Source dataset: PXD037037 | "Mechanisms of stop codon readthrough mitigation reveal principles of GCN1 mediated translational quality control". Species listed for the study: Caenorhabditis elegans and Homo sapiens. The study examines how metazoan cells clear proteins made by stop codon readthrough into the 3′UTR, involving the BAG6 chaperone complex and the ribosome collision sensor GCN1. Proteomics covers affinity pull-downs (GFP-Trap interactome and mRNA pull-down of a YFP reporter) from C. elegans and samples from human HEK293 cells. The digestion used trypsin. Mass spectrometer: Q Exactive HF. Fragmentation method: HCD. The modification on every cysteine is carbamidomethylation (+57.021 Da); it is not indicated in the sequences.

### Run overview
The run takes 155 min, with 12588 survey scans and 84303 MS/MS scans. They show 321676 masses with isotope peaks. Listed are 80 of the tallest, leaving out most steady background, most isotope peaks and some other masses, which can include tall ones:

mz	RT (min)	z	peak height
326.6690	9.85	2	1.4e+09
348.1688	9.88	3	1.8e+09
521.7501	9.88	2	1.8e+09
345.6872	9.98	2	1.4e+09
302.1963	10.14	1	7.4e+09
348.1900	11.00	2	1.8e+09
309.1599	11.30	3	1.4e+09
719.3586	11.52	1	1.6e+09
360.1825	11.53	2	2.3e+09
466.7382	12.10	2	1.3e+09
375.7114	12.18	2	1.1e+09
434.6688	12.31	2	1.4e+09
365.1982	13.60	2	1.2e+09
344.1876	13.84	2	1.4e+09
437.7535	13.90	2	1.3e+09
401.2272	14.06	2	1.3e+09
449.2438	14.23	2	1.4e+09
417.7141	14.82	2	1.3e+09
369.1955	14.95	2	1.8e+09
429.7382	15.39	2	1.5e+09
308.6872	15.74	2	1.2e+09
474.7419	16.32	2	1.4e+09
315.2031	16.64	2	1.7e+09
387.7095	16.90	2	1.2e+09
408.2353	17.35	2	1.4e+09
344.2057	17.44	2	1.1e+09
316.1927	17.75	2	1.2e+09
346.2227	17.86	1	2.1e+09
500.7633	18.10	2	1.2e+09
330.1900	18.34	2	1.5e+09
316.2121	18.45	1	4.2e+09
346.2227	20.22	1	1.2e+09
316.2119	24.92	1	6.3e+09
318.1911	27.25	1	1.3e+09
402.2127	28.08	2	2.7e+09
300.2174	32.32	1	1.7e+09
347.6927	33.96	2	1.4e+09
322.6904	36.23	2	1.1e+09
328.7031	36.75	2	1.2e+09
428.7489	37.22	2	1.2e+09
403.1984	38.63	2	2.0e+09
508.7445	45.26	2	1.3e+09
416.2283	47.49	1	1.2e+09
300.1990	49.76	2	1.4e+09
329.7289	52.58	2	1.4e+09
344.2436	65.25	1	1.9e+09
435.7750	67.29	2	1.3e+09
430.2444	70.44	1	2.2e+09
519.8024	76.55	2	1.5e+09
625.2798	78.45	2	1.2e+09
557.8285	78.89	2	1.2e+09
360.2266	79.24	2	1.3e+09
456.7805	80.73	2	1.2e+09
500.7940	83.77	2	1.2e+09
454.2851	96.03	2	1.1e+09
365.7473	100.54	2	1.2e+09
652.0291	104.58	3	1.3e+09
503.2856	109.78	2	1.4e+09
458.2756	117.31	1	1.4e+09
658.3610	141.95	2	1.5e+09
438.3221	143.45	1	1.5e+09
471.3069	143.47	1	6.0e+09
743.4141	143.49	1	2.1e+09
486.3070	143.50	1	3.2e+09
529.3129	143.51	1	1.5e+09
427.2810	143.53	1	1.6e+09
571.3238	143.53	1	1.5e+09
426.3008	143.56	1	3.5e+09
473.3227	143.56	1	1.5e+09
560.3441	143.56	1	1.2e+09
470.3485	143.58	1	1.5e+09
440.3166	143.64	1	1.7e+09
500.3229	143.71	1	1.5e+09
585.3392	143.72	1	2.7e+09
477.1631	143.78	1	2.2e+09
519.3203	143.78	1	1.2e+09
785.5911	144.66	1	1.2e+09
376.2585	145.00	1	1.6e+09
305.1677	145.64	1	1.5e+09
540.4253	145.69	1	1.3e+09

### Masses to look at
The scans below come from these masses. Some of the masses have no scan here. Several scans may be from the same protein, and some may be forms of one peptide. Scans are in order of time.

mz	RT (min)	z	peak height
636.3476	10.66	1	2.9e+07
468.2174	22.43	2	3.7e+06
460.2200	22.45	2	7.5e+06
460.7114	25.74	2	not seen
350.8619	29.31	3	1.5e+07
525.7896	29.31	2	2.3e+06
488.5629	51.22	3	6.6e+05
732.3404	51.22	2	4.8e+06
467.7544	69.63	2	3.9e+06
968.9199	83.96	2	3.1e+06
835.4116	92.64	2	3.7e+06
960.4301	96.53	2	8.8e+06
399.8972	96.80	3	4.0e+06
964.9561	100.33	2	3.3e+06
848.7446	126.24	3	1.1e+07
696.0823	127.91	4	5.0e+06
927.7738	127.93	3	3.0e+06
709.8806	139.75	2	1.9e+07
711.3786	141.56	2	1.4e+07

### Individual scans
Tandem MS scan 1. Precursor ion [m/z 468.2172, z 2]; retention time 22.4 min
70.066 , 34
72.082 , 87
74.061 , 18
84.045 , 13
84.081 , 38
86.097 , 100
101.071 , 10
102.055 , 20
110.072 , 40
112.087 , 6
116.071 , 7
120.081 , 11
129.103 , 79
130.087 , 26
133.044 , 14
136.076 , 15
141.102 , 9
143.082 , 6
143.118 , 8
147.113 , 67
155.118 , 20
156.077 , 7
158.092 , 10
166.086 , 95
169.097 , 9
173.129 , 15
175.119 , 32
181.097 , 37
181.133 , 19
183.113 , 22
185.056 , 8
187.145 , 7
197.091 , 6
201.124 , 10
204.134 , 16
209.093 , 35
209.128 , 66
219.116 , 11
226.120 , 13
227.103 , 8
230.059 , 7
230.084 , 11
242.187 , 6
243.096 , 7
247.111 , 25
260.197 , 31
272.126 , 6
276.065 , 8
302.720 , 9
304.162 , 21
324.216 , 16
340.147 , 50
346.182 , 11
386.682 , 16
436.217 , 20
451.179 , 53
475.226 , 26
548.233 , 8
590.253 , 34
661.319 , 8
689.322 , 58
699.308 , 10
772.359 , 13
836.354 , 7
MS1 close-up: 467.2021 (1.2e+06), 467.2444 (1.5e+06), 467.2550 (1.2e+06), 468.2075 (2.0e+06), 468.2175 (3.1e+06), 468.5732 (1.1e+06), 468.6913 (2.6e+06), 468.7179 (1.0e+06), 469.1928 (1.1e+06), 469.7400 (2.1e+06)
Possible identities:
1. VM(+15.99)VDENGR (confidence 99%)
Marked peaks:
70.066 , 34 <unassigned>
72.082 , 87 <imm. V>
74.061 , 18 <unassigned>
84.045 , 13 <imm. E-H2O>
84.081 , 38 <unassigned>
86.097 , 100 <unassigned>
101.071 , 10 <unassigned>
102.055 , 20 <imm. E>
110.072 , 40 <unassigned>
112.087 , 6 <imm. R-NH3>
116.071 , 7 <unassigned>
120.081 , 11 <unassigned>
129.103 , 79 <unassigned>
130.087 , 26 <unassigned>
133.044 , 14 <unassigned>
136.076 , 15 <unassigned>
141.102 , 9 <unassigned>
143.082 , 6 <unassigned>
143.118 , 8 <unassigned>
147.113 , 67 <unassigned>
155.118 , 20 <unassigned>
156.077 , 7 <unassigned>
158.092 , 10 <y1-NH3+>
166.086 , 95 <unassigned>
169.097 , 9 <unassigned>
173.129 , 15 <unassigned>
175.119 , 32 <y1+>
181.097 , 37 <unassigned>
181.133 , 19 <unassigned>
183.113 , 22 <b2-CH4SO+>
185.056 , 8 <unassigned>
187.145 , 7 <unassigned>
197.091 , 6 <unassigned>
201.124 , 10 <unassigned>
204.134 , 16 <unassigned>
209.093 , 35 <unassigned>
209.128 , 66 <unassigned>
219.116 , 11 <a2+>
226.120 , 13 <unassigned>
227.103 , 8 <unassigned>
230.059 , 7 <unassigned>
230.084 , 11 <unassigned>
242.187 , 6 <unassigned>
243.096 , 7 <unassigned>
247.111 , 25 <b2+>
260.197 , 31 <unassigned>
272.126 , 6 <unassigned>
276.065 , 8 <unassigned>
302.720 , 9 <unassigned>
304.162 , 21 <unassigned>
324.216 , 16 <unassigned>
340.147 , 50 <unassigned>
346.182 , 11 <b3+>
386.682 , 16 <unassigned>
436.217 , 20 <parent-CH4SO++>
451.179 , 53 <unassigned>
475.226 , 26 <y4+>
548.233 , 8 <unassigned>
590.253 , 34 <b5+>
661.319 , 8 <unassigned>
689.322 , 58 <y6+>
699.308 , 10 <unassigned>
772.359 , 13 <y7-CH4SO+>
836.354 , 7 <y7+>

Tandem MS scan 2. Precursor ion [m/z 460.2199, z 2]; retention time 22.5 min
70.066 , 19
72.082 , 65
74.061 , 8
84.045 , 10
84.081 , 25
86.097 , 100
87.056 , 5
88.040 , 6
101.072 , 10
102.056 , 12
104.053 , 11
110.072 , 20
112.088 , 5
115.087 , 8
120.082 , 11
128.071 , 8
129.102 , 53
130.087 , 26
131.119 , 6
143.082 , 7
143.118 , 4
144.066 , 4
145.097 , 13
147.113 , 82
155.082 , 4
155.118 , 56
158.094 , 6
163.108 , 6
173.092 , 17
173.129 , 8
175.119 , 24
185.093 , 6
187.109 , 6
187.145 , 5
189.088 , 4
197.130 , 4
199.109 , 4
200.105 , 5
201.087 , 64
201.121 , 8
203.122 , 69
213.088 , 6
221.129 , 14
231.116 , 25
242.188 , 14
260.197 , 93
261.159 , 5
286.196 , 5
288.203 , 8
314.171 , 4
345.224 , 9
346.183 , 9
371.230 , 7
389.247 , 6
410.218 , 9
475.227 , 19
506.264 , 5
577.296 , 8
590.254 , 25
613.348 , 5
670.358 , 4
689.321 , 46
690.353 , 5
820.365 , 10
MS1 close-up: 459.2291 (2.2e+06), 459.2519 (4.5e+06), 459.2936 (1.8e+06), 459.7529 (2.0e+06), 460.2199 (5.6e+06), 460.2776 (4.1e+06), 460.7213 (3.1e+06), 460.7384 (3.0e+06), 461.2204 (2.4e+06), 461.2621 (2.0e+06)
Against scan 1, the neutral mass is about 15.99 Da lighter. Shared peaks include that scan's y1+, y4+ and y6+. Shifted by that mass: that scan's b2+ to 231.12, y7+ to 820.37.
Possible identities:
1. VMVDENGR (confidence 99%)
Marked peaks:
70.066 , 19 <unassigned>
72.082 , 65 <imm. V>
74.061 , 8 <unassigned>
84.045 , 10 <imm. E-H2O>
84.081 , 25 <unassigned>
86.097 , 100 <unassigned>
87.056 , 5 <imm. N>
88.040 , 6 <imm. D>
101.072 , 10 <unassigned>
102.056 , 12 <imm. E>
104.053 , 11 <imm. M>
110.072 , 20 <unassigned>
112.088 , 5 <imm. R-NH3>
115.087 , 8 <unassigned>
120.082 , 11 <unassigned>
128.071 , 8 <unassigned>
129.102 , 53 <unassigned>
130.087 , 26 <unassigned>
131.119 , 6 <unassigned>
143.082 , 7 <unassigned>
143.118 , 4 <unassigned>
144.066 , 4 <unassigned>
145.097 , 13 <unassigned>
147.113 , 82 <unassigned>
155.082 , 4 <unassigned>
155.118 , 56 <unassigned>
158.094 , 6 <y1-NH3+>
163.108 , 6 <unassigned>
173.092 , 17 <unassigned>
173.129 , 8 <unassigned>
175.119 , 24 <y1+>
185.093 , 6 <unassigned>
187.109 , 6 <unassigned>
187.145 , 5 <unassigned>
189.088 , 4 <unassigned>
197.130 , 4 <unassigned>
199.109 , 4 <unassigned>
200.105 , 5 <unassigned>
201.087 , 64 <unassigned>
201.121 , 8 <unassigned>
203.122 , 69 <a2+>
213.088 , 6 <unassigned>
221.129 , 14 <unassigned>
231.116 , 25 <b2+>
242.188 , 14 <unassigned>
260.197 , 93 <unassigned>
261.159 , 5 <unassigned>
286.196 , 5 <unassigned>
288.203 , 8 <unassigned>
314.171 , 4 <unassigned>
345.224 , 9 <unassigned>
346.183 , 9 <y3+>
371.230 , 7 <unassigned>
389.247 , 6 <unassigned>
410.218 , 9 <unassigned>
475.227 , 19 <y4+>
506.264 , 5 <unassigned>
577.296 , 8 <unassigned>
590.254 , 25 <y5+>
613.348 , 5 <unassigned>
670.358 , 4 <unassigned>
689.321 , 46 <y6+>
690.353 , 5 <unassigned>
820.365 , 10 <y7+>

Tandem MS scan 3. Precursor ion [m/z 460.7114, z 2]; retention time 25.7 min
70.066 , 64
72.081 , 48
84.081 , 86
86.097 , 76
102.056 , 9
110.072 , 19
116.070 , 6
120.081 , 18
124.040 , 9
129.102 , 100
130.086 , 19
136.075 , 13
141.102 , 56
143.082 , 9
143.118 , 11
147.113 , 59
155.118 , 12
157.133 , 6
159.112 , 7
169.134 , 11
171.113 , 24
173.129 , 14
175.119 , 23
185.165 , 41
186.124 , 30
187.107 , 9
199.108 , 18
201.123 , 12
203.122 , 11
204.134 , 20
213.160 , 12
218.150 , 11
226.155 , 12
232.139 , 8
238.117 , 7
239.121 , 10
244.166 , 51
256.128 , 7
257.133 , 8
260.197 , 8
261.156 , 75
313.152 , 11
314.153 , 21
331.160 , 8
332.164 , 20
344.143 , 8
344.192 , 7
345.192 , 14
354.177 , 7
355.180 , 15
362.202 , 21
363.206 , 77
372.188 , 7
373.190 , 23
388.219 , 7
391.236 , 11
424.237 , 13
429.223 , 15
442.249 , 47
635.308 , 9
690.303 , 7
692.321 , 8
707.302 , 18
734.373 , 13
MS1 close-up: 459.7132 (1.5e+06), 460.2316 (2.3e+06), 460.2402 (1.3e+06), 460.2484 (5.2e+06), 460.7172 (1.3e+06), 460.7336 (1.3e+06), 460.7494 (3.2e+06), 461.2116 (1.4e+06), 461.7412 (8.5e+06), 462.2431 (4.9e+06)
Possible identities: not identified

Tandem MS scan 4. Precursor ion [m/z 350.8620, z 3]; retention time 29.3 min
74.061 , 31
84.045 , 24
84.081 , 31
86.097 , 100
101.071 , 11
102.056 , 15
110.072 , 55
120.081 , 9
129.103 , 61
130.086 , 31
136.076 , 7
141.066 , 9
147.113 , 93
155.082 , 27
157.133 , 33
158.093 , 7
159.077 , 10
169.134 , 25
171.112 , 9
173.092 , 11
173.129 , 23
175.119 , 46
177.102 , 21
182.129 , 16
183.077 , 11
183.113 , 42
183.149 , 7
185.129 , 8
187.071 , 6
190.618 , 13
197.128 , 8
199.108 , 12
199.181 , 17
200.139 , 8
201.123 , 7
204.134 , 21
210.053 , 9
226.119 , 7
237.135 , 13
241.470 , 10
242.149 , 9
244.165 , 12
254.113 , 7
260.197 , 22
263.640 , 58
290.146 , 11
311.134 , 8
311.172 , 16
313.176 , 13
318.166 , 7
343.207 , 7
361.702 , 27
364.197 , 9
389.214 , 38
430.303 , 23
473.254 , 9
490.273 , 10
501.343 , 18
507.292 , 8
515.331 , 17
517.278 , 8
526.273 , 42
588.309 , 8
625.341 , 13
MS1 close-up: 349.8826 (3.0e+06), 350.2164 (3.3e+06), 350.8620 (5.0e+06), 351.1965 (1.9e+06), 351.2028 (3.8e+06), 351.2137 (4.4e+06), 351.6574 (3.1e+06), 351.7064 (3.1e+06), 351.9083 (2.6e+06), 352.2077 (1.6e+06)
Possible identities:
1. QVTPVHVDR (confidence 99%)
Marked peaks:
74.061 , 31 <imm. T>
84.045 , 24 <imm. Q-NH3>
84.081 , 31 <unassigned>
86.097 , 100 <unassigned>
101.071 , 11 <a1+>
102.056 , 15 <unassigned>
110.072 , 55 <imm. H>
120.081 , 9 <unassigned>
129.103 , 61 <unassigned>
130.086 , 31 <unassigned>
136.076 , 7 <unassigned>
141.066 , 9 <unassigned>
147.113 , 93 <unassigned>
155.082 , 27 <unassigned>
157.133 , 33 <unassigned>
158.093 , 7 <y1-NH3+>
159.077 , 10 <unassigned>
169.134 , 25 <unassigned>
171.112 , 9 <unassigned>
173.092 , 11 <unassigned>
173.129 , 23 <unassigned>
175.119 , 46 <y1+>
177.102 , 21 <unassigned>
182.129 , 16 <unassigned>
183.077 , 11 <unassigned>
183.113 , 42 <unassigned>
183.149 , 7 <unassigned>
185.129 , 8 <unassigned>
187.071 , 6 <unassigned>
190.618 , 13 <unassigned>
197.128 , 8 <unassigned>
199.108 , 12 <unassigned>
199.181 , 17 <unassigned>
200.139 , 8 <a2+>
201.123 , 7 <unassigned>
204.134 , 21 <unassigned>
210.053 , 9 <unassigned>
226.119 , 7 <unassigned>
237.135 , 13 <unassigned>
241.470 , 10 <y6+++>
242.149 , 9 <unassigned>
244.165 , 12 <unassigned>
254.113 , 7 <unassigned>
260.197 , 22 <unassigned>
263.640 , 58 <y4++>
290.146 , 11 <y2+>
311.134 , 8 <unassigned>
311.172 , 16 <b3-H2O+>
313.176 , 13 <y5++>
318.166 , 7 <unassigned>
343.207 , 7 <unassigned>
361.702 , 27 <y6++>
364.197 , 9 <unassigned>
389.214 , 38 <y3+>
430.303 , 23 <unassigned>
473.254 , 9 <unassigned>
490.273 , 10 <unassigned>
501.343 , 18 <unassigned>
507.292 , 8 <b5-H2O+>
515.331 , 17 <unassigned>
517.278 , 8 <unassigned>
526.273 , 42 <y4+>
588.309 , 8 <unassigned>
625.341 , 13 <y5+>

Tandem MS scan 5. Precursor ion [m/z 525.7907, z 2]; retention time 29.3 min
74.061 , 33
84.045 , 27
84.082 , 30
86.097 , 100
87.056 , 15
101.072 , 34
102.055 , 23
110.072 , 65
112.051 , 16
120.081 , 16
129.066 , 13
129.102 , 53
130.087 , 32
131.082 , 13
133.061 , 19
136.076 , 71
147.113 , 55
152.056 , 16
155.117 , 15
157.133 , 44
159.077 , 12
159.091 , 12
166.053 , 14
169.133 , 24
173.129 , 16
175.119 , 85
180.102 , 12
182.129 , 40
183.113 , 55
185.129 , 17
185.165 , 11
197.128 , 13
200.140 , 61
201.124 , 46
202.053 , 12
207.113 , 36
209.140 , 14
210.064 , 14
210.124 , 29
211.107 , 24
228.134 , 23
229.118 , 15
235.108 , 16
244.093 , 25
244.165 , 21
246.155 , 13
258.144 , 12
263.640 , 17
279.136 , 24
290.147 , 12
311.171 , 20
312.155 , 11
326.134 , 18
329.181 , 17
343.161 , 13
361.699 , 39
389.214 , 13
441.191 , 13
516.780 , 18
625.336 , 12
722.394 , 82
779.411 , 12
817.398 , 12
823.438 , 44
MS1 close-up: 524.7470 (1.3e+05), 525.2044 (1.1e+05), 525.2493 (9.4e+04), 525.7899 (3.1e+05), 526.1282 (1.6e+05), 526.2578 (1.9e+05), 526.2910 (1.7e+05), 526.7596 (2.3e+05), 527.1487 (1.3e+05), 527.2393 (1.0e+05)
The same neutral mass as scan 4, in a different charge state and at about the same time. The peaks in common include that scan's y1+, y2+, y3+, y4++, y5+ and y6++.
Possible identities:
1. QVTPVHVDR (confidence 99%)
Marked peaks:
74.061 , 33 <imm. T>
84.045 , 27 <imm. Q-NH3>
84.082 , 30 <unassigned>
86.097 , 100 <unassigned>
87.056 , 15 <unassigned>
101.072 , 34 <a1+>
102.055 , 23 <unassigned>
110.072 , 65 <imm. H>
112.051 , 16 <unassigned>
120.081 , 16 <unassigned>
129.066 , 13 <unassigned>
129.102 , 53 <unassigned>
130.087 , 32 <unassigned>
131.082 , 13 <unassigned>
133.061 , 19 <unassigned>
136.076 , 71 <unassigned>
147.113 , 55 <unassigned>
152.056 , 16 <unassigned>
155.117 , 15 <unassigned>
157.133 , 44 <unassigned>
159.077 , 12 <unassigned>
159.091 , 12 <unassigned>
166.053 , 14 <unassigned>
169.133 , 24 <unassigned>
173.129 , 16 <unassigned>
175.119 , 85 <y1+>
180.102 , 12 <unassigned>
182.129 , 40 <unassigned>
183.113 , 55 <unassigned>
185.129 , 17 <unassigned>
185.165 , 11 <unassigned>
197.128 , 13 <unassigned>
200.140 , 61 <a2+>
201.124 , 46 <unassigned>
202.053 , 12 <unassigned>
207.113 , 36 <unassigned>
209.140 , 14 <unassigned>
210.064 , 14 <unassigned>
210.124 , 29 <b2-H2O+>
211.107 , 24 <b2-NH3+>
228.134 , 23 <b2+>
229.118 , 15 <unassigned>
235.108 , 16 <unassigned>
244.093 , 25 <unassigned>
244.165 , 21 <unassigned>
246.155 , 13 <unassigned>
258.144 , 12 <unassigned>
263.640 , 17 <y4++>
279.136 , 24 <unassigned>
290.147 , 12 <y2+>
311.171 , 20 <b3-H2O+>
312.155 , 11 <b3-NH3+>
326.134 , 18 <unassigned>
329.181 , 17 <b3+>
343.161 , 13 <unassigned>
361.699 , 39 <y6++>
389.214 , 13 <y3+>
441.191 , 13 <unassigned>
516.780 , 18 <parent-H2O++>
625.336 , 12 <y5+>
722.394 , 82 <y6+>
779.411 , 12 <unassigned>
817.398 , 12 <unassigned>
823.438 , 44 <y7+>

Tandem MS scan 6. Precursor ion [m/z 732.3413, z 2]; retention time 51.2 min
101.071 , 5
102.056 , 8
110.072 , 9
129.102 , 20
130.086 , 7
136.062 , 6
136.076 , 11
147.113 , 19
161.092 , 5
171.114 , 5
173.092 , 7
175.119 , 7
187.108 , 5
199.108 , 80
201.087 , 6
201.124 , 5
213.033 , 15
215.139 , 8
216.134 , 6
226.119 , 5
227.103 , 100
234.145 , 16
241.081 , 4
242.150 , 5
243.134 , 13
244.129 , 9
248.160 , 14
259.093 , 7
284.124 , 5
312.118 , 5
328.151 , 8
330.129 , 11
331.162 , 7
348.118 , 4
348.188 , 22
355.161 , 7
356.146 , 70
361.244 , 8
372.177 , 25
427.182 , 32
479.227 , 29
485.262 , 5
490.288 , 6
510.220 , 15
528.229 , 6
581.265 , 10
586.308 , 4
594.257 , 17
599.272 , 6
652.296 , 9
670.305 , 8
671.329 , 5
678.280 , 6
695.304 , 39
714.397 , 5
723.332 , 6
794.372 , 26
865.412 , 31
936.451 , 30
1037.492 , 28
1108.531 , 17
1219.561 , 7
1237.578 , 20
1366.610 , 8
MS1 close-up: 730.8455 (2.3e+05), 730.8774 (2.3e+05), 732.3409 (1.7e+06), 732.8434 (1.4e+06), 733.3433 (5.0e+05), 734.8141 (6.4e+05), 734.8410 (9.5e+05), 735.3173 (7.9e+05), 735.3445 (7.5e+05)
Possible identities:
1. PEEATAAVTDMNSK (confidence 99%)
Marked peaks:
101.071 , 5 <unassigned>
102.056 , 8 <imm. E>
110.072 , 9 <unassigned>
129.102 , 20 <y1-H2O+>
130.086 , 7 <y1-NH3+>
136.062 , 6 <unassigned>
136.076 , 11 <unassigned>
147.113 , 19 <y1+>
161.092 , 5 <unassigned>
171.114 , 5 <internal-AV>
173.092 , 7 <internal-AT>
175.119 , 7 <unassigned>
187.108 , 5 <unassigned>
199.108 , 80 <a2+>
201.087 , 6 <internal-EA>
201.124 , 5 <internal-VT>
213.033 , 15 <unassigned>
215.139 , 8 <unassigned>
216.134 , 6 <y2-H2O+>
226.119 , 5 <internal-ATA-H2O>
227.103 , 100 <b2+>
234.145 , 16 <y2+>
241.081 , 4 <internal-EE-H2O>
242.150 , 5 <internal-AAV>
243.134 , 13 <unassigned>
244.129 , 9 <internal-ATA>
248.160 , 14 <unassigned>
259.093 , 7 <internal-EE>
284.124 , 5 <unassigned>
312.118 , 5 <internal-EEA-H2O>
328.151 , 8 <a3+>
330.129 , 11 <internal-EEA>
331.162 , 7 <y3-NH3+>
348.118 , 4 <unassigned>
348.188 , 22 <y3+>
355.161 , 7 <unassigned>
356.146 , 70 <b3+>
361.244 , 8 <unassigned>
372.177 , 25 <unassigned>
427.182 , 32 <b4+>
479.227 , 29 <y4+>
485.262 , 5 <unassigned>
490.288 , 6 <unassigned>
510.220 , 15 <b5-H2O+>
528.229 , 6 <b5+>
581.265 , 10 <unassigned>
586.308 , 4 <unassigned>
594.257 , 17 <y5+>
599.272 , 6 <b6+>
652.296 , 9 <b7-H2O+>
670.305 , 8 <b7+>
671.329 , 5 <unassigned>
678.280 , 6 <y6-NH3+>
695.304 , 39 <y6+>
714.397 , 5 <unassigned>
723.332 , 6 <parent-H2O++>
794.372 , 26 <y7+>
865.412 , 31 <y8+>
936.451 , 30 <y9+>
1037.492 , 28 <y10+>
1108.531 , 17 <y11+>
1219.561 , 7 <y12-H2O+>
1237.578 , 20 <y12+>
1366.610 , 8 <y13+>

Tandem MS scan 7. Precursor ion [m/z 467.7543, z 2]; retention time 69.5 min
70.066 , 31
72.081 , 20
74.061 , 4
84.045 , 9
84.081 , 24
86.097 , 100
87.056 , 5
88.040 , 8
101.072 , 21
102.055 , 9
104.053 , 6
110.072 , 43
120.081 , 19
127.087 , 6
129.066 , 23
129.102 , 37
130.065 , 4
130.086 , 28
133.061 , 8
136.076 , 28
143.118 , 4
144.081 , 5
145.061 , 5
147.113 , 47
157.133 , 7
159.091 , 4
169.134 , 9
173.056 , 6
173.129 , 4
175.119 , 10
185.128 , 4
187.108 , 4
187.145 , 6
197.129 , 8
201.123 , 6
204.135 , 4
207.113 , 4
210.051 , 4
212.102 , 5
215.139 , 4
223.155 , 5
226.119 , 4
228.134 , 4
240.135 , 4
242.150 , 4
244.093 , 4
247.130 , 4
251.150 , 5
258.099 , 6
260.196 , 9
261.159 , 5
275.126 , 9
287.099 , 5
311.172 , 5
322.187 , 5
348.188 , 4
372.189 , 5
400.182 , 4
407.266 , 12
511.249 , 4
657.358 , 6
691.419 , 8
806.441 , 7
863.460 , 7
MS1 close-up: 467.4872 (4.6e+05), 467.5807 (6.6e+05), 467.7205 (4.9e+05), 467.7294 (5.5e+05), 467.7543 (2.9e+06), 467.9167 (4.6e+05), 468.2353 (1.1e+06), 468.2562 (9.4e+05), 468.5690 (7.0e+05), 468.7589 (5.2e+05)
Possible identities:
1. AGN(+0.98)GNIFIK (confidence 99%)
Marked peaks:
70.066 , 31 <unassigned>
72.081 , 20 <unassigned>
74.061 , 4 <unassigned>
84.045 , 9 <unassigned>
84.081 , 24 <imm. K-NH3>
86.097 , 100 <imm. L/I>
87.056 , 5 <imm. N>
88.040 , 8 <unassigned>
101.072 , 21 <a2+>
102.055 , 9 <unassigned>
104.053 , 6 <unassigned>
110.072 , 43 <unassigned>
120.081 , 19 <imm. F>
127.087 , 6 <unassigned>
129.066 , 23 <b2+>
129.102 , 37 <y1-H2O+>
130.065 , 4 <unassigned>
130.086 , 28 <y1-NH3+>
133.061 , 8 <unassigned>
136.076 , 28 <unassigned>
143.118 , 4 <unassigned>
144.081 , 5 <unassigned>
145.061 , 5 <unassigned>
147.113 , 47 <y1+>
157.133 , 7 <unassigned>
159.091 , 4 <unassigned>
169.134 , 9 <unassigned>
173.056 , 6 <unassigned>
173.129 , 4 <unassigned>
175.119 , 10 <unassigned>
185.128 , 4 <unassigned>
187.108 , 4 <unassigned>
187.145 , 6 <unassigned>
197.129 , 8 <unassigned>
201.123 , 6 <unassigned>
204.135 , 4 <unassigned>
207.113 , 4 <unassigned>
210.051 , 4 <unassigned>
212.102 , 5 <unassigned>
215.139 , 4 <unassigned>
223.155 , 5 <unassigned>
226.119 , 4 <unassigned>
228.134 , 4 <unassigned>
240.135 , 4 <unassigned>
242.150 , 4 <unassigned>
244.093 , 4 <b3+>
247.130 , 4 <unassigned>
251.150 , 5 <unassigned>
258.099 , 6 <unassigned>
260.196 , 9 <y2+>
261.159 , 5 <unassigned>
275.126 , 9 <unassigned>
287.099 , 5 <internal-N(+0.98)GN>
311.172 , 5 <unassigned>
322.187 , 5 <unassigned>
348.188 , 4 <unassigned>
372.189 , 5 <unassigned>
400.182 , 4 <internal-N(+0.98)GNI>
407.266 , 12 <y3+>
511.249 , 4 <unassigned>
657.358 , 6 <unassigned>
691.419 , 8 <y6+>
806.441 , 7 <y7+>
863.460 , 7 <y8+>

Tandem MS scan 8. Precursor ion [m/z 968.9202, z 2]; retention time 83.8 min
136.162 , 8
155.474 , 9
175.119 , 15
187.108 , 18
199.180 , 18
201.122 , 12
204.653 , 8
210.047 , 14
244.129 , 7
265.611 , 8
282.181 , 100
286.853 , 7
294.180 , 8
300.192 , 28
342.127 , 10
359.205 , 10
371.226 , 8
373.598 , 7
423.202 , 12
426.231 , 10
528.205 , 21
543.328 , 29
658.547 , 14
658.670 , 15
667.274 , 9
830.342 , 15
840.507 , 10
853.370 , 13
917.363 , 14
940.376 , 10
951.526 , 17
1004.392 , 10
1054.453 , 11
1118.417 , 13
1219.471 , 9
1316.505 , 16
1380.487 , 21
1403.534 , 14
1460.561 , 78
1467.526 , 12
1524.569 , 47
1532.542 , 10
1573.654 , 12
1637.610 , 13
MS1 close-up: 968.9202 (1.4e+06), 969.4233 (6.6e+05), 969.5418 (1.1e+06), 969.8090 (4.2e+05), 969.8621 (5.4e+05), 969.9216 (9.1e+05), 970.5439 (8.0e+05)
Possible identities:
1. VSLIGSCTN(+0.98)SSYEDM(+15.99)TR (confidence 95%)
Marked peaks:
136.162 , 8 <unassigned>
155.474 , 9 <unassigned>
175.119 , 15 <y1+>
187.108 , 18 <b2+>
199.180 , 18 <unassigned>
201.122 , 12 <internal-SL>
204.653 , 8 <unassigned>
210.047 , 14 <unassigned>
244.129 , 7 <unassigned>
265.611 , 8 <unassigned>
282.181 , 100 <b3-H2O+>
286.853 , 7 <unassigned>
294.180 , 8 <unassigned>
300.192 , 28 <b3+>
342.127 , 10 <unassigned>
359.205 , 10 <y3-CH4SO+>
371.226 , 8 <internal-SLIG>
373.598 , 7 <unassigned>
423.202 , 12 <y3+>
426.231 , 10 <unassigned>
528.205 , 21 <unassigned>
543.328 , 29 <unassigned>
658.547 , 14 <unassigned>
658.670 , 15 <unassigned>
667.274 , 9 <y5+>
830.342 , 15 <y6+>
840.507 , 10 <unassigned>
853.370 , 13 <y7-CH4SO+>
917.363 , 14 <y7+>
940.376 , 10 <unassigned>
951.526 , 17 <unassigned>
1004.392 , 10 <y8+>
1054.453 , 11 <unassigned>
1118.417 , 13 <unassigned>
1219.471 , 9 <unassigned>
1316.505 , 16 <y11-CH4SO+>
1380.487 , 21 <y11+>
1403.534 , 14 <y12-CH4SO+>
1460.561 , 78 <y13-CH4SO+>
1467.526 , 12 <y12+>
1524.569 , 47 <y13+>
1532.542 , 10 <unassigned>
1573.654 , 12 <unassigned>
1637.610 , 13 <y14+>

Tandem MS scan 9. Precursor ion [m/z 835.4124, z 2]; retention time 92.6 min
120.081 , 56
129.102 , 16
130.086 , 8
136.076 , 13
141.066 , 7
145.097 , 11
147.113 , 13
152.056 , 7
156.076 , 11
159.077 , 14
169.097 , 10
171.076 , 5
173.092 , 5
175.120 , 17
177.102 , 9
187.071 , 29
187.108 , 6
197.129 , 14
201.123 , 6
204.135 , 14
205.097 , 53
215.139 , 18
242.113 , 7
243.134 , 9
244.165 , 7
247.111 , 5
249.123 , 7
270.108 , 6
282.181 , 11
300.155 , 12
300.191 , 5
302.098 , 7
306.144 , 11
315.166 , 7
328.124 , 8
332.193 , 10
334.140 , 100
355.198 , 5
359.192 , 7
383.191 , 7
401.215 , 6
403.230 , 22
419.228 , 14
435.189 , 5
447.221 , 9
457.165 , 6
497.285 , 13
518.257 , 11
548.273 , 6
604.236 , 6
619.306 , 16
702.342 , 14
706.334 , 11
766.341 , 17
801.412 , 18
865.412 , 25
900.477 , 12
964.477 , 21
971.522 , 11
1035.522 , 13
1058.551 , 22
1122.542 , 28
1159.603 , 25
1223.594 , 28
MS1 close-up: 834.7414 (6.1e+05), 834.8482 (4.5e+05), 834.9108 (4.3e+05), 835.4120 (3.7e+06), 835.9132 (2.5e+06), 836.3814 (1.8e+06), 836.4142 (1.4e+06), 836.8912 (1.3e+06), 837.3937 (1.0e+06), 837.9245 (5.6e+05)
Possible identities:
1. FGEITSAVVM(+15.99)TDAQGK (confidence 99%)
Marked peaks:
120.081 , 56 <imm. F>
129.102 , 16 <y1-H2O+>
130.086 , 8 <y1-NH3+>
136.076 , 13 <unassigned>
141.066 , 7 <internal-SA-H2O>
145.097 , 11 <unassigned>
147.113 , 13 <y1+>
152.056 , 7 <unassigned>
156.076 , 11 <unassigned>
159.077 , 14 <internal-SA>
169.097 , 10 <unassigned>
171.076 , 5 <unassigned>
173.092 , 5 <unassigned>
175.120 , 17 <unassigned>
177.102 , 9 <a2+>
187.071 , 29 <internal-GE>
187.108 , 6 <y2-NH3+>
197.129 , 14 <internal-IT-H2O>
201.123 , 6 <unassigned>
204.135 , 14 <y2+>
205.097 , 53 <b2+>
215.139 , 18 <internal-IT>
242.113 , 7 <unassigned>
243.134 , 9 <internal-EI>
244.165 , 7 <unassigned>
247.111 , 5 <internal-VM(+15.99)>
249.123 , 7 <unassigned>
270.108 , 6 <unassigned>
282.181 , 11 <unassigned>
300.155 , 12 <internal-GEI>
300.191 , 5 <unassigned>
302.098 , 7 <unassigned>
306.144 , 11 <a3+>
315.166 , 7 <y3-NH3+>
328.124 , 8 <unassigned>
332.193 , 10 <y3+>
334.140 , 100 <b3+>
355.198 , 5 <unassigned>
359.192 , 7 <internal-TSAV>
383.191 , 7 <unassigned>
401.215 , 6 <unassigned>
403.230 , 22 <y4+>
419.228 , 14 <a4+>
435.189 , 5 <unassigned>
447.221 , 9 <b4+>
457.165 , 6 <unassigned>
497.285 , 13 <unassigned>
518.257 , 11 <y5+>
548.273 , 6 <b5+>
604.236 , 6 <unassigned>
619.306 , 16 <y6+>
702.342 , 14 <y7-CH4SO+>
706.334 , 11 <unassigned>
766.341 , 17 <y7+>
801.412 , 18 <y8-CH4SO+>
865.412 , 25 <y8+>
900.477 , 12 <y9-CH4SO+>
964.477 , 21 <y9+>
971.522 , 11 <y10-CH4SO+>
1035.522 , 13 <y10+>
1058.551 , 22 <y11-CH4SO+>
1122.542 , 28 <y11+>
1159.603 , 25 <y12-CH4SO+>
1223.594 , 28 <y12+>

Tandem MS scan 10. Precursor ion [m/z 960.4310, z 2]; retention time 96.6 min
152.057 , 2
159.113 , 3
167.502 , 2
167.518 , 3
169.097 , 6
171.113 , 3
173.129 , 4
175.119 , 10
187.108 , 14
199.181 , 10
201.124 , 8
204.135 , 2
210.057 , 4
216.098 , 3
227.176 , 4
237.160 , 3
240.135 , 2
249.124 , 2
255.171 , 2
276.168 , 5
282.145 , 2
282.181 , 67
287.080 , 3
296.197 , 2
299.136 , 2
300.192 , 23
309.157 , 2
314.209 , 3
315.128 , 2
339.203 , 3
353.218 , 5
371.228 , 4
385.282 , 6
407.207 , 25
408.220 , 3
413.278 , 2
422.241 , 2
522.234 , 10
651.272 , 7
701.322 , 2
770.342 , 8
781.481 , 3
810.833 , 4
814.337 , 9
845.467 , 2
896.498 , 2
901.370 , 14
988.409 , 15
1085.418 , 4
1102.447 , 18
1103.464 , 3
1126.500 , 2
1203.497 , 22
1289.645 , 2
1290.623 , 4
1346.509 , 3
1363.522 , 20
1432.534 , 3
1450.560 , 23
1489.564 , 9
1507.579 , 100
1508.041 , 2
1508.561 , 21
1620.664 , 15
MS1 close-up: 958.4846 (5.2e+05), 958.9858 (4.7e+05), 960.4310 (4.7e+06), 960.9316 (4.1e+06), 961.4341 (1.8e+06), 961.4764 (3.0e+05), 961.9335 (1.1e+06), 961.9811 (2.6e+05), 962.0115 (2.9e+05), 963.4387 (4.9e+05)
Compared with scan 8, the neutral mass is about 16.98 Da lighter. The peaks in common include that scan's b2+, b3+ and y1+. Moved by the same mass: that scan's y11+ to 1363.52, y12+ to 1450.56, y13+ to 1507.58, y14+ to 1620.66.
Possible identities:
1. VSLIGSCTNSSYEDMTR (confidence 99%)
Marked peaks:
152.057 , 2 <unassigned>
159.113 , 3 <a2+>
167.502 , 2 <unassigned>
167.518 , 3 <unassigned>
169.097 , 6 <b2-H2O+>
171.113 , 3 <internal-IG>
173.129 , 4 <internal-SL-CO>
175.119 , 10 <y1+>
187.108 , 14 <b2+>
199.181 , 10 <internal-LI-CO>
201.124 , 8 <internal-SL>
204.135 , 2 <unassigned>
210.057 , 4 <unassigned>
216.098 , 3 <internal-TN>
227.176 , 4 <internal-LI>
237.160 , 3 <unassigned>
240.135 , 2 <unassigned>
249.124 , 2 <unassigned>
255.171 , 2 <unassigned>
276.168 , 5 <y2+>
282.145 , 2 <unassigned>
282.181 , 67 <b3-H2O+>
287.080 , 3 <unassigned>
296.197 , 2 <internal-SLI-H2O>
299.136 , 2 <unassigned>
300.192 , 23 <b3+>
309.157 , 2 <unassigned>
314.209 , 3 <internal-SLI>
315.128 , 2 <unassigned>
339.203 , 3 <unassigned>
353.218 , 5 <unassigned>
371.228 , 4 <internal-SLIG>
385.282 , 6 <a4+>
407.207 , 25 <y3+>
408.220 , 3 <unassigned>
413.278 , 2 <b4+>
422.241 , 2 <unassigned>
522.234 , 10 <y4+>
651.272 , 7 <y5+>
701.322 , 2 <unassigned>
770.342 , 8 <unassigned>
781.481 , 3 <unassigned>
810.833 , 4 <y14++>
814.337 , 9 <y6+>
845.467 , 2 <unassigned>
896.498 , 2 <unassigned>
901.370 , 14 <y7+>
988.409 , 15 <y8+>
1085.418 , 4 <y9-NH3+>
1102.447 , 18 <y9+>
1103.464 , 3 <unassigned>
1126.500 , 2 <unassigned>
1203.497 , 22 <y10+>
1289.645 , 2 <unassigned>
1290.623 , 4 <unassigned>
1346.509 , 3 <y11-NH3+>
1363.522 , 20 <y11+>
1432.534 , 3 <y12-H2O+>
1450.560 , 23 <y12+>
1489.564 , 9 <y13-H2O+>
1507.579 , 100 <y13+>
1508.041 , 2 <unassigned>
1508.561 , 21 <unassigned>
1620.664 , 15 <y14+>

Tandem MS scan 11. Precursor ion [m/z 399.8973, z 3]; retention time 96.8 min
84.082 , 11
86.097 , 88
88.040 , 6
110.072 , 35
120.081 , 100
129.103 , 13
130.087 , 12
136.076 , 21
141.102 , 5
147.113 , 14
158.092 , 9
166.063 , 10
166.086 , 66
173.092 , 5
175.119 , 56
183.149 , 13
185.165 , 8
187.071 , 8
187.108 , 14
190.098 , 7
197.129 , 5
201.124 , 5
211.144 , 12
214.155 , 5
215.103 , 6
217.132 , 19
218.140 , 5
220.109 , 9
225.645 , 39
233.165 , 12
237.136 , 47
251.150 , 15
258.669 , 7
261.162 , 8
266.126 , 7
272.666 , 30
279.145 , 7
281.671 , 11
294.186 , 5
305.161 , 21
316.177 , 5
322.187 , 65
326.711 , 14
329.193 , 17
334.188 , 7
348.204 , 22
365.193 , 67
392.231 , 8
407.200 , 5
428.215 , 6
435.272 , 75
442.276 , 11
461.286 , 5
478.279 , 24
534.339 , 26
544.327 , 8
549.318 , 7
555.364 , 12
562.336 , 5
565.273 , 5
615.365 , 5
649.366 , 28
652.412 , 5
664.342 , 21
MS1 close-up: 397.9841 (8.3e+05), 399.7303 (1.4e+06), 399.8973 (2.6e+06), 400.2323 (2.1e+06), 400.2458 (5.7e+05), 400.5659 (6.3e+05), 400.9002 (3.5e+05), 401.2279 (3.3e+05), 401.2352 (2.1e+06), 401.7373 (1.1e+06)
Possible identities:
1. VHQIADVLFR (confidence 99%)
Marked peaks:
84.082 , 11 <unassigned>
86.097 , 88 <imm. L/I>
88.040 , 6 <imm. D>
110.072 , 35 <imm. H>
120.081 , 100 <imm. F>
129.103 , 13 <unassigned>
130.087 , 12 <unassigned>
136.076 , 21 <unassigned>
141.102 , 5 <unassigned>
147.113 , 14 <unassigned>
158.092 , 9 <y1-NH3+>
166.063 , 10 <unassigned>
166.086 , 66 <unassigned>
173.092 , 5 <unassigned>
175.119 , 56 <y1+>
183.149 , 13 <unassigned>
185.165 , 8 <unassigned>
187.071 , 8 <internal-AD>
187.108 , 14 <internal-DV-CO>
190.098 , 7 <unassigned>
197.129 , 5 <unassigned>
201.124 , 5 <unassigned>
211.144 , 12 <unassigned>
214.155 , 5 <unassigned>
215.103 , 6 <internal-DV>
217.132 , 19 <unassigned>
218.140 , 5 <y3++>
220.109 , 9 <unassigned>
225.645 , 39 <unassigned>
233.165 , 12 <internal-LF-CO>
237.136 , 47 <b2+>
251.150 , 15 <unassigned>
258.669 , 7 <unassigned>
261.162 , 8 <internal-LF>
266.126 , 7 <internal-HQ>
272.666 , 30 <unassigned>
279.145 , 7 <unassigned>
281.671 , 11 <unassigned>
294.186 , 5 <unassigned>
305.161 , 21 <y2-NH3+>
316.177 , 5 <unassigned>
322.187 , 65 <y2+>
326.711 , 14 <unassigned>
329.193 , 17 <unassigned>
334.188 , 7 <unassigned>
348.204 , 22 <unassigned>
365.193 , 67 <b3+>
392.231 , 8 <unassigned>
407.200 , 5 <unassigned>
428.215 , 6 <internal-QIAD>
435.272 , 75 <y3+>
442.276 , 11 <unassigned>
461.286 , 5 <unassigned>
478.279 , 24 <b4+>
534.339 , 26 <y4+>
544.327 , 8 <unassigned>
549.318 , 7 <b5+>
555.364 , 12 <unassigned>
562.336 , 5 <unassigned>
565.273 , 5 <unassigned>
615.365 , 5 <unassigned>
649.366 , 28 <y5+>
652.412 , 5 <unassigned>
664.342 , 21 <b6+>

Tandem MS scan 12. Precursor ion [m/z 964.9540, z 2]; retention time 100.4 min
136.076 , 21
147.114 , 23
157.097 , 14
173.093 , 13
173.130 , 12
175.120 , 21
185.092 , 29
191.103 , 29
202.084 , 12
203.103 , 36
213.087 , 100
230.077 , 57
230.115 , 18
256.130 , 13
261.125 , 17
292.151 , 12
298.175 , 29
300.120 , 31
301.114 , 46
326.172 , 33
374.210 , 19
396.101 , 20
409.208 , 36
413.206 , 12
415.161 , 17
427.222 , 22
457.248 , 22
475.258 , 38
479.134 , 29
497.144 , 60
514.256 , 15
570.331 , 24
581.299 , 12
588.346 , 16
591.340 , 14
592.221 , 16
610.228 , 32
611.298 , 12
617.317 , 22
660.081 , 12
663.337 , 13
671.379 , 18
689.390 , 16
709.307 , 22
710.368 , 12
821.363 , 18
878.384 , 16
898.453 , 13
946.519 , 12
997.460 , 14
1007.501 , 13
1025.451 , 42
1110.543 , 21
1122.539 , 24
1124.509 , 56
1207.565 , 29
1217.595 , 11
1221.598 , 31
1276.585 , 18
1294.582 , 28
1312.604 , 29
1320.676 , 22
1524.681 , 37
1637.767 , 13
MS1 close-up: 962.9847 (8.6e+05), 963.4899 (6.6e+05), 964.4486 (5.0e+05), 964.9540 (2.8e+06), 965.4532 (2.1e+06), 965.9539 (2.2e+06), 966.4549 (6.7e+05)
Possible identities:
1. NDANPATHGFVTSPDITTA (confidence 99%)
Marked peaks:
136.076 , 21 <unassigned>
147.114 , 23 <unassigned>
157.097 , 14 <unassigned>
173.093 , 13 <y2-H2O+>
173.130 , 12 <unassigned>
175.120 , 21 <unassigned>
185.092 , 29 <unassigned>
191.103 , 29 <y2+>
202.084 , 12 <a2+>
203.103 , 36 <unassigned>
213.087 , 100 <unassigned>
230.077 , 57 <b2+>
230.115 , 18 <unassigned>
256.130 , 13 <unassigned>
261.125 , 17 <unassigned>
292.151 , 12 <y3+>
298.175 , 29 <unassigned>
300.120 , 31 <internal-SPD>
301.114 , 46 <b3+>
326.172 , 33 <internal-PDI>
374.210 , 19 <unassigned>
396.101 , 20 <unassigned>
409.208 , 36 <unassigned>
413.206 , 12 <internal-SPDI>
415.161 , 17 <b4+>
427.222 , 22 <internal-PDIT>
457.248 , 22 <unassigned>
475.258 , 38 <unassigned>
479.134 , 29 <unassigned>
497.144 , 60 <unassigned>
514.256 , 15 <unassigned>
570.331 , 24 <unassigned>
581.299 , 12 <unassigned>
588.346 , 16 <unassigned>
591.340 , 14 <unassigned>
592.221 , 16 <unassigned>
610.228 , 32 <unassigned>
611.298 , 12 <internal-PATHGF>
617.317 , 22 <y6+>
660.081 , 12 <unassigned>
663.337 , 13 <unassigned>
671.379 , 18 <unassigned>
689.390 , 16 <unassigned>
709.307 , 22 <unassigned>
710.368 , 12 <unassigned>
821.363 , 18 <b8+>
878.384 , 16 <b9+>
898.453 , 13 <unassigned>
946.519 , 12 <unassigned>
997.460 , 14 <a10+>
1007.501 , 13 <unassigned>
1025.451 , 42 <b10+>
1110.543 , 21 <unassigned>
1122.539 , 24 <unassigned>
1124.509 , 56 <b11+>
1207.565 , 29 <b12-H2O+>
1217.595 , 11 <unassigned>
1221.598 , 31 <unassigned>
1276.585 , 18 <unassigned>
1294.582 , 28 <b13-H2O+>
1312.604 , 29 <b13+>
1320.676 , 22 <unassigned>
1524.681 , 37 <b15+>
1637.767 , 13 <b16+>

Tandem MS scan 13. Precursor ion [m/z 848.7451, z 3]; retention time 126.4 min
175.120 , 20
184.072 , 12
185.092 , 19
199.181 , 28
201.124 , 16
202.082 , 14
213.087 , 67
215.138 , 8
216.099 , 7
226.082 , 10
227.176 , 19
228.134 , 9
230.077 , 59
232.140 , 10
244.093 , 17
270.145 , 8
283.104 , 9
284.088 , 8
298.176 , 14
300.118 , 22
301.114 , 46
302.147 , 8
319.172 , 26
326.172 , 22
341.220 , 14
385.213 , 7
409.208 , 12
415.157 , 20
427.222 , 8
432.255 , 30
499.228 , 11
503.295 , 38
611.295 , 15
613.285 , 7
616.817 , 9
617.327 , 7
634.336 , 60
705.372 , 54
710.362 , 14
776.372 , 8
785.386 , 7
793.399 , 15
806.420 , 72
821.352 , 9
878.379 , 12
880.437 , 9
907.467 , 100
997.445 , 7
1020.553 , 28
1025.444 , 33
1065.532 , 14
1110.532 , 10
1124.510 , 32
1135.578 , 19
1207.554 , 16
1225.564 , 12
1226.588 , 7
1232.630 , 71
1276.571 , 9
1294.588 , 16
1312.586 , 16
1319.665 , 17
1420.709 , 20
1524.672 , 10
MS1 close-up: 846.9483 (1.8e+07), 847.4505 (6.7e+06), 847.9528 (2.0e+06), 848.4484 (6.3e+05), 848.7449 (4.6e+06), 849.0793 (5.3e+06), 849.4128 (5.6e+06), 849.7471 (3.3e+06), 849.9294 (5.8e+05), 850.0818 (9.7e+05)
Relative to scan 12, this peptide measures about 615.32 Da heavier. The peaks in common include scan 12's b3+, b4+, b8+, b9+, b10+, b11+, b13+ and b15+. Moved by the same mass: that scan's y2+ to 806.42 (y8+ here), y3+ to 907.47 (y9+ here), y6+ to 1232.63 (y12+ here).
Possible identities:
1. NDANPATHGFVTSPDITTAMAISGR (confidence 99%)
Marked peaks:
175.120 , 20 <y1+>
184.072 , 12 <unassigned>
185.092 , 19 <internal-SP>
199.181 , 28 <unassigned>
201.124 , 16 <internal-VT>
202.082 , 14 <a2+>
213.087 , 67 <internal-PD>
215.138 , 8 <internal-IT>
216.099 , 7 <unassigned>
226.082 , 10 <unassigned>
227.176 , 19 <unassigned>
228.134 , 9 <unassigned>
230.077 , 59 <b2+>
232.140 , 10 <y2+>
244.093 , 17 <unassigned>
270.145 , 8 <internal-PAT>
283.104 , 9 <b3-H2O+>
284.088 , 8 <b3-NH3+>
298.176 , 14 <unassigned>
300.118 , 22 <internal-SPD>
301.114 , 46 <b3+>
302.147 , 8 <y3-NH3+>
319.172 , 26 <y3+>
326.172 , 22 <internal-PDI>
341.220 , 14 <unassigned>
385.213 , 7 <unassigned>
409.208 , 12 <unassigned>
415.157 , 20 <b4+>
427.222 , 8 <internal-PDIT>
432.255 , 30 <y4+>
499.228 , 11 <unassigned>
503.295 , 38 <y5+>
611.295 , 15 <internal-PATHGF>
613.285 , 7 <b12++>
616.817 , 9 <y12++>
617.327 , 7 <unassigned>
634.336 , 60 <y6+>
705.372 , 54 <y7+>
710.362 , 14 <unassigned>
776.372 , 8 <unassigned>
785.386 , 7 <unassigned>
793.399 , 15 <unassigned>
806.420 , 72 <y8+>
821.352 , 9 <b8+>
878.379 , 12 <b9+>
880.437 , 9 <unassigned>
907.467 , 100 <y9+>
997.445 , 7 <a10+>
1020.553 , 28 <y10+>
1025.444 , 33 <b10+>
1065.532 , 14 <y21++>
1110.532 , 10 <unassigned>
1124.510 , 32 <b11+>
1135.578 , 19 <y11+>
1207.554 , 16 <b12-H2O+>
1225.564 , 12 <b12+>
1226.588 , 7 <unassigned>
1232.630 , 71 <y12+>
1276.571 , 9 <unassigned>
1294.588 , 16 <b13-H2O+>
1312.586 , 16 <b13+>
1319.665 , 17 <y13+>
1420.709 , 20 <y14+>
1524.672 , 10 <b15+>

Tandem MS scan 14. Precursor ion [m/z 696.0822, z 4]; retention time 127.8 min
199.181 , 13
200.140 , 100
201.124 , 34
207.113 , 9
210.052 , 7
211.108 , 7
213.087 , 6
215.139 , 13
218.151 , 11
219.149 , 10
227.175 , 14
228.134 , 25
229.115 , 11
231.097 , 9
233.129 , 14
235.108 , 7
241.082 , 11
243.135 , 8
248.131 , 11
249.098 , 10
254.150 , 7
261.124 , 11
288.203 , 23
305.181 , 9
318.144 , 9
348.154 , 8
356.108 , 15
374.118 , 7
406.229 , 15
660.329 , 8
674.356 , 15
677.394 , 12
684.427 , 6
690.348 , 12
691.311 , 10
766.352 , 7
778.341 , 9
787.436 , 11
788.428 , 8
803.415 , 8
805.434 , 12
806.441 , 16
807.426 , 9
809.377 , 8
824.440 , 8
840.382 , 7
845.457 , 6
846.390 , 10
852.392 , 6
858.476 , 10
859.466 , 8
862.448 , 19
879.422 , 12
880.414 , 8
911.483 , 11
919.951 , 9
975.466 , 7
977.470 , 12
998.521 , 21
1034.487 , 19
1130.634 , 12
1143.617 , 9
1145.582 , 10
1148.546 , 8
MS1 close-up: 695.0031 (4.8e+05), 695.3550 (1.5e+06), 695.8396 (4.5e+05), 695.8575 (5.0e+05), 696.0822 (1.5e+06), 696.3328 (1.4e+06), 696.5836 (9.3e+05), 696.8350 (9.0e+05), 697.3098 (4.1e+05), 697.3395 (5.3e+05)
Possible identities:
1. NIEEDLNDDGLRDHFSSFGTITSAK (confidence 99%)
Marked peaks:
199.181 , 13 <unassigned>
200.140 , 100 <a2+>
201.124 , 34 <y2-NH3+>
207.113 , 9 <internal-FS-CO>
210.052 , 7 <unassigned>
211.108 , 7 <b2-NH3+>
213.087 , 6 <unassigned>
215.139 , 13 <internal-TI>
218.151 , 11 <y2+>
219.149 , 10 <unassigned>
227.175 , 14 <unassigned>
228.134 , 25 <b2+>
229.115 , 11 <unassigned>
231.097 , 9 <unassigned>
233.129 , 14 <unassigned>
235.108 , 7 <internal-FS>
241.082 , 11 <unassigned>
243.135 , 8 <internal-IE>
248.131 , 11 <unassigned>
249.098 , 10 <unassigned>
254.150 , 7 <unassigned>
261.124 , 11 <unassigned>
288.203 , 23 <unassigned>
305.181 , 9 <y3+>
318.144 , 9 <unassigned>
348.154 , 8 <unassigned>
356.108 , 15 <internal-EED-H2O>
374.118 , 7 <internal-EED>
406.229 , 15 <y4+>
660.329 , 8 <unassigned>
674.356 , 15 <unassigned>
677.394 , 12 <y7+>
684.427 , 6 <unassigned>
690.348 , 12 <unassigned>
691.311 , 10 <unassigned>
766.352 , 7 <unassigned>
778.341 , 9 <unassigned>
787.436 , 11 <unassigned>
788.428 , 8 <unassigned>
803.415 , 8 <unassigned>
805.434 , 12 <unassigned>
806.441 , 16 <y8-H2O+>
807.426 , 9 <y8-NH3+>
809.377 , 8 <unassigned>
824.440 , 8 <y8+>
840.382 , 7 <unassigned>
845.457 , 6 <unassigned>
846.390 , 10 <unassigned>
852.392 , 6 <unassigned>
858.476 , 10 <unassigned>
859.466 , 8 <unassigned>
862.448 , 19 <y16++>
879.422 , 12 <unassigned>
880.414 , 8 <unassigned>
911.483 , 11 <y9+>
919.951 , 9 <y17++>
975.466 , 7 <unassigned>
977.470 , 12 <y18++>
998.521 , 21 <y10+>
1034.487 , 19 <y19++>
1130.634 , 12 <unassigned>
1143.617 , 9 <unassigned>
1145.582 , 10 <y11+>
1148.546 , 8 <y21++>

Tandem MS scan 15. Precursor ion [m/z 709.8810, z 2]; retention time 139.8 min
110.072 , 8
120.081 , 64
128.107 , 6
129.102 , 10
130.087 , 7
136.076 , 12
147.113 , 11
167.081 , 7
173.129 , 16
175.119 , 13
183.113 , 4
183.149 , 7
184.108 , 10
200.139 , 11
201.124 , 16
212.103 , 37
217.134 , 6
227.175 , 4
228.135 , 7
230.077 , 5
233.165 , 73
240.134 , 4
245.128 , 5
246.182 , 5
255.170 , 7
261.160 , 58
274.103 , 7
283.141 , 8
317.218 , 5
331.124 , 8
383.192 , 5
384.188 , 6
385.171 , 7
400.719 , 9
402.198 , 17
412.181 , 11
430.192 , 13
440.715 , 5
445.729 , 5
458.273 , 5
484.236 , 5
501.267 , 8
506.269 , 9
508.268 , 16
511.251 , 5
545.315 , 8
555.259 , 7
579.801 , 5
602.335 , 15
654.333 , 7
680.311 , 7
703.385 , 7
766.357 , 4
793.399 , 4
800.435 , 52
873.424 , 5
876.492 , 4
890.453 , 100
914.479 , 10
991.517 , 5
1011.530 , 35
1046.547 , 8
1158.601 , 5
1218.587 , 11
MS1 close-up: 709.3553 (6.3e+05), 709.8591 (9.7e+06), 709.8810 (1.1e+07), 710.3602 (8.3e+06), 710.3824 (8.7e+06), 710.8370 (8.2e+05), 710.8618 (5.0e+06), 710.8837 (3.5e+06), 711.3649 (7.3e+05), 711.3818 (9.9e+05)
Possible identities:
1. FLFPNPTGPMAVK (confidence 99%)
Marked peaks:
110.072 , 8 <unassigned>
120.081 , 64 <imm. F>
128.107 , 6 <unassigned>
129.102 , 10 <y1-H2O+>
130.087 , 7 <y1-NH3+>
136.076 , 12 <unassigned>
147.113 , 11 <y1+>
167.081 , 7 <unassigned>
173.129 , 16 <unassigned>
175.119 , 13 <unassigned>
183.113 , 4 <unassigned>
183.149 , 7 <unassigned>
184.108 , 10 <internal-PN-CO>
200.139 , 11 <unassigned>
201.124 , 16 <unassigned>
212.103 , 37 <internal-PN>
217.134 , 6 <internal-FP-CO>
227.175 , 4 <unassigned>
228.135 , 7 <unassigned>
230.077 , 5 <unassigned>
233.165 , 73 <a2+>
240.134 , 4 <unassigned>
245.128 , 5 <internal-FP>
246.182 , 5 <y2+>
255.170 , 7 <unassigned>
261.160 , 58 <b2+>
274.103 , 7 <unassigned>
283.141 , 8 <unassigned>
317.218 , 5 <y3+>
331.124 , 8 <unassigned>
383.192 , 5 <unassigned>
384.188 , 6 <unassigned>
385.171 , 7 <unassigned>
400.719 , 9 <y8++>
402.198 , 17 <unassigned>
412.181 , 11 <unassigned>
430.192 , 13 <unassigned>
440.715 , 5 <unassigned>
445.729 , 5 <unassigned>
458.273 , 5 <unassigned>
484.236 , 5 <unassigned>
501.267 , 8 <unassigned>
506.269 , 9 <y10++>
508.268 , 16 <unassigned>
511.251 , 5 <unassigned>
545.315 , 8 <y5+>
555.259 , 7 <internal-PTGPMA>
579.801 , 5 <y11++>
602.335 , 15 <y6+>
654.333 , 7 <unassigned>
680.311 , 7 <unassigned>
703.385 , 7 <y7+>
766.357 , 4 <unassigned>
793.399 , 4 <unassigned>
800.435 , 52 <y8+>
873.424 , 5 <unassigned>
876.492 , 4 <unassigned>
890.453 , 100 <unassigned>
914.479 , 10 <y9+>
991.517 , 5 <unassigned>
1011.530 , 35 <y10+>
1046.547 , 8 <unassigned>
1158.601 , 5 <y11+>
1218.587 , 11 <unassigned>
Probably co-isolated: VTGDGVPLGDFWR, 2+, precursor 709.86. Ions: 175.12 (y1+), 201.12 (b2+), 430.19 (b5+), 508.27 (y3+), 680.31 (y5+), 793.40 (y6+), 890.45 (y7+), 1046.55 (y9+), 1218.59 (y11+)

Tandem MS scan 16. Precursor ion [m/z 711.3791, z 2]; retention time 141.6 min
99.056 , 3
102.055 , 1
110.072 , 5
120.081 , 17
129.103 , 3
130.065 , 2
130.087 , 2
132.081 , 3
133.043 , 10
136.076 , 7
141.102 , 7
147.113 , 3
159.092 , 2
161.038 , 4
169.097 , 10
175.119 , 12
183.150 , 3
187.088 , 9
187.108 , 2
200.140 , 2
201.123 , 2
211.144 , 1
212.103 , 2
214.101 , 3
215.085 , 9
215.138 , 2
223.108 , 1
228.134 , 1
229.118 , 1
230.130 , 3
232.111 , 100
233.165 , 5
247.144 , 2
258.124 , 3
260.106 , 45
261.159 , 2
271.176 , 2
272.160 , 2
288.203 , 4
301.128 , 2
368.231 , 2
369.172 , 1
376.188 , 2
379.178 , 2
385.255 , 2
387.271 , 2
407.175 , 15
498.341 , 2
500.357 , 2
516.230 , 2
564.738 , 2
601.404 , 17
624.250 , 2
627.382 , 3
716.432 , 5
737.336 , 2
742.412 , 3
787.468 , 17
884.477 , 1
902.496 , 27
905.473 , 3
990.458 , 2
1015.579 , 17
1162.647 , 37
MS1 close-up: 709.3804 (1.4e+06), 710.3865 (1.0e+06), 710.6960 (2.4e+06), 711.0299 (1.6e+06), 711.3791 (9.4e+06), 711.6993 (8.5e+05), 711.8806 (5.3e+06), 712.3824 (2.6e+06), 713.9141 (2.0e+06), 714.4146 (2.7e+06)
Possible identities:
1. CVFLDADTLVLR (confidence 99%)
Marked peaks:
99.056 , 3 <unassigned>
102.055 , 1 <unassigned>
110.072 , 5 <unassigned>
120.081 , 17 <imm. F>
129.103 , 3 <unassigned>
130.065 , 2 <unassigned>
130.087 , 2 <unassigned>
132.081 , 3 <unassigned>
133.043 , 10 <a1+>
136.076 , 7 <unassigned>
141.102 , 7 <unassigned>
147.113 , 3 <unassigned>
159.092 , 2 <unassigned>
161.038 , 4 <unassigned>
169.097 , 10 <unassigned>
175.119 , 12 <y1+>
183.150 , 3 <unassigned>
187.088 , 9 <unassigned>
187.108 , 2 <unassigned>
200.140 , 2 <unassigned>
201.123 , 2 <internal-LD-CO>
211.144 , 1 <unassigned>
212.103 , 2 <unassigned>
214.101 , 3 <unassigned>
215.085 , 9 <unassigned>
215.138 , 2 <internal-TL>
223.108 , 1 <unassigned>
228.134 , 1 <unassigned>
229.118 , 1 <internal-LD>
230.130 , 3 <unassigned>
232.111 , 100 <a2+>
233.165 , 5 <internal-FL-CO>
247.144 , 2 <internal-VF>
258.124 , 3 <unassigned>
260.106 , 45 <b2+>
261.159 , 2 <internal-FL>
271.176 , 2 <y2-NH3+>
272.160 , 2 <unassigned>
288.203 , 4 <y2+>
301.128 , 2 <unassigned>
368.231 , 2 <unassigned>
369.172 , 1 <unassigned>
376.188 , 2 <internal-FLD>
379.178 , 2 <a3+>
385.255 , 2 <unassigned>
387.271 , 2 <y3+>
407.175 , 15 <b3+>
498.341 , 2 <unassigned>
500.357 , 2 <y4+>
516.230 , 2 <unassigned>
564.738 , 2 <unassigned>
601.404 , 17 <y5+>
624.250 , 2 <unassigned>
627.382 , 3 <unassigned>
716.432 , 5 <y6+>
737.336 , 2 <unassigned>
742.412 , 3 <unassigned>
787.468 , 17 <y7+>
884.477 , 1 <y8-H2O+>
902.496 , 27 <y8+>
905.473 , 3 <unassigned>
990.458 , 2 <unassigned>
1015.579 , 17 <y9+>
1162.647 , 37 <y10+>
Probably co-isolated: AHYHDLFEDVYDELPLR, 3+, precursor 711.34. Ions: 385.26 (y3+), 498.34 (y4+), 624.25 (b5+), 627.38 (y5+), 737.34 (b6+), 742.41 (y6+), 905.47 (y7+)

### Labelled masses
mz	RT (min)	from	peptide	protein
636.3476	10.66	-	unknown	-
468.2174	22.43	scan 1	VM(+15.99)VDENGR	pab-2
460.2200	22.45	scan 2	VMVDENGR	pab-2
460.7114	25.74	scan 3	unknown	-
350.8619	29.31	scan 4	QVTPVHVDR	C52B9.4
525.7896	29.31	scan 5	QVTPVHVDR	C52B9.4
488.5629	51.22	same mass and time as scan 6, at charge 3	PEEATAAVTDMNSK	pab-2
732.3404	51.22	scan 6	PEEATAAVTDMNSK	pab-2
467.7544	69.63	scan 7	AGN(+0.98)GNIFIK	pab-2
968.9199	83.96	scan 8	VSLIGSCTN(+0.98)SSYEDM(+15.99)TR	aco-2
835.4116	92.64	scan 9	FGEITSAVVM(+15.99)TDAQGK	pab-2
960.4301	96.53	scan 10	VSLIGSCTNSSYEDMTR	aco-2
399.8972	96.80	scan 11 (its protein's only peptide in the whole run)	VHQIADVLFR	Cationic amino acid transporter C-terminal domain-containing protein (O17069) (rests on one peptide)
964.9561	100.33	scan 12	NDANPATHGFVTSPDITTA	aco-2
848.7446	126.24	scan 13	NDANPATHGFVTSPDITTAMAISGR	aco-2
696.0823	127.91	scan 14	NIEEDLNDDGLRDHFSSFGTITSAK	pab-2
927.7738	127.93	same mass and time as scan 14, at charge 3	NIEEDLNDDGLRDHFSSFGTITSAK	pab-2
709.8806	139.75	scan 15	FLFPNPTGPMAVK	C52B9.4
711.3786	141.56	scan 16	CVFLDADTLVLR	gyg-1

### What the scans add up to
- Scans 1, 2, 6, 7, 9 and 14: 5 peptides of Polyadenylate-binding protein (pab-2, Q19579). These scans cover residues 142-150, 261-276, 349-381 and 393-406 of its 692 residues.
- Scans 4, 5 and 15: 2 peptides of GOST seven transmembrane domain-containing protein (C52B9.4, Q22938). These scans cover residues 131-152 of its 558 residues.
- Scans 8, 10, 12 and 13: 3 peptides of Probable aconitate hydratase, mitochondrial (aco-2, P34455). These scans cover residues 376-392 and 477-501 of its 777 residues.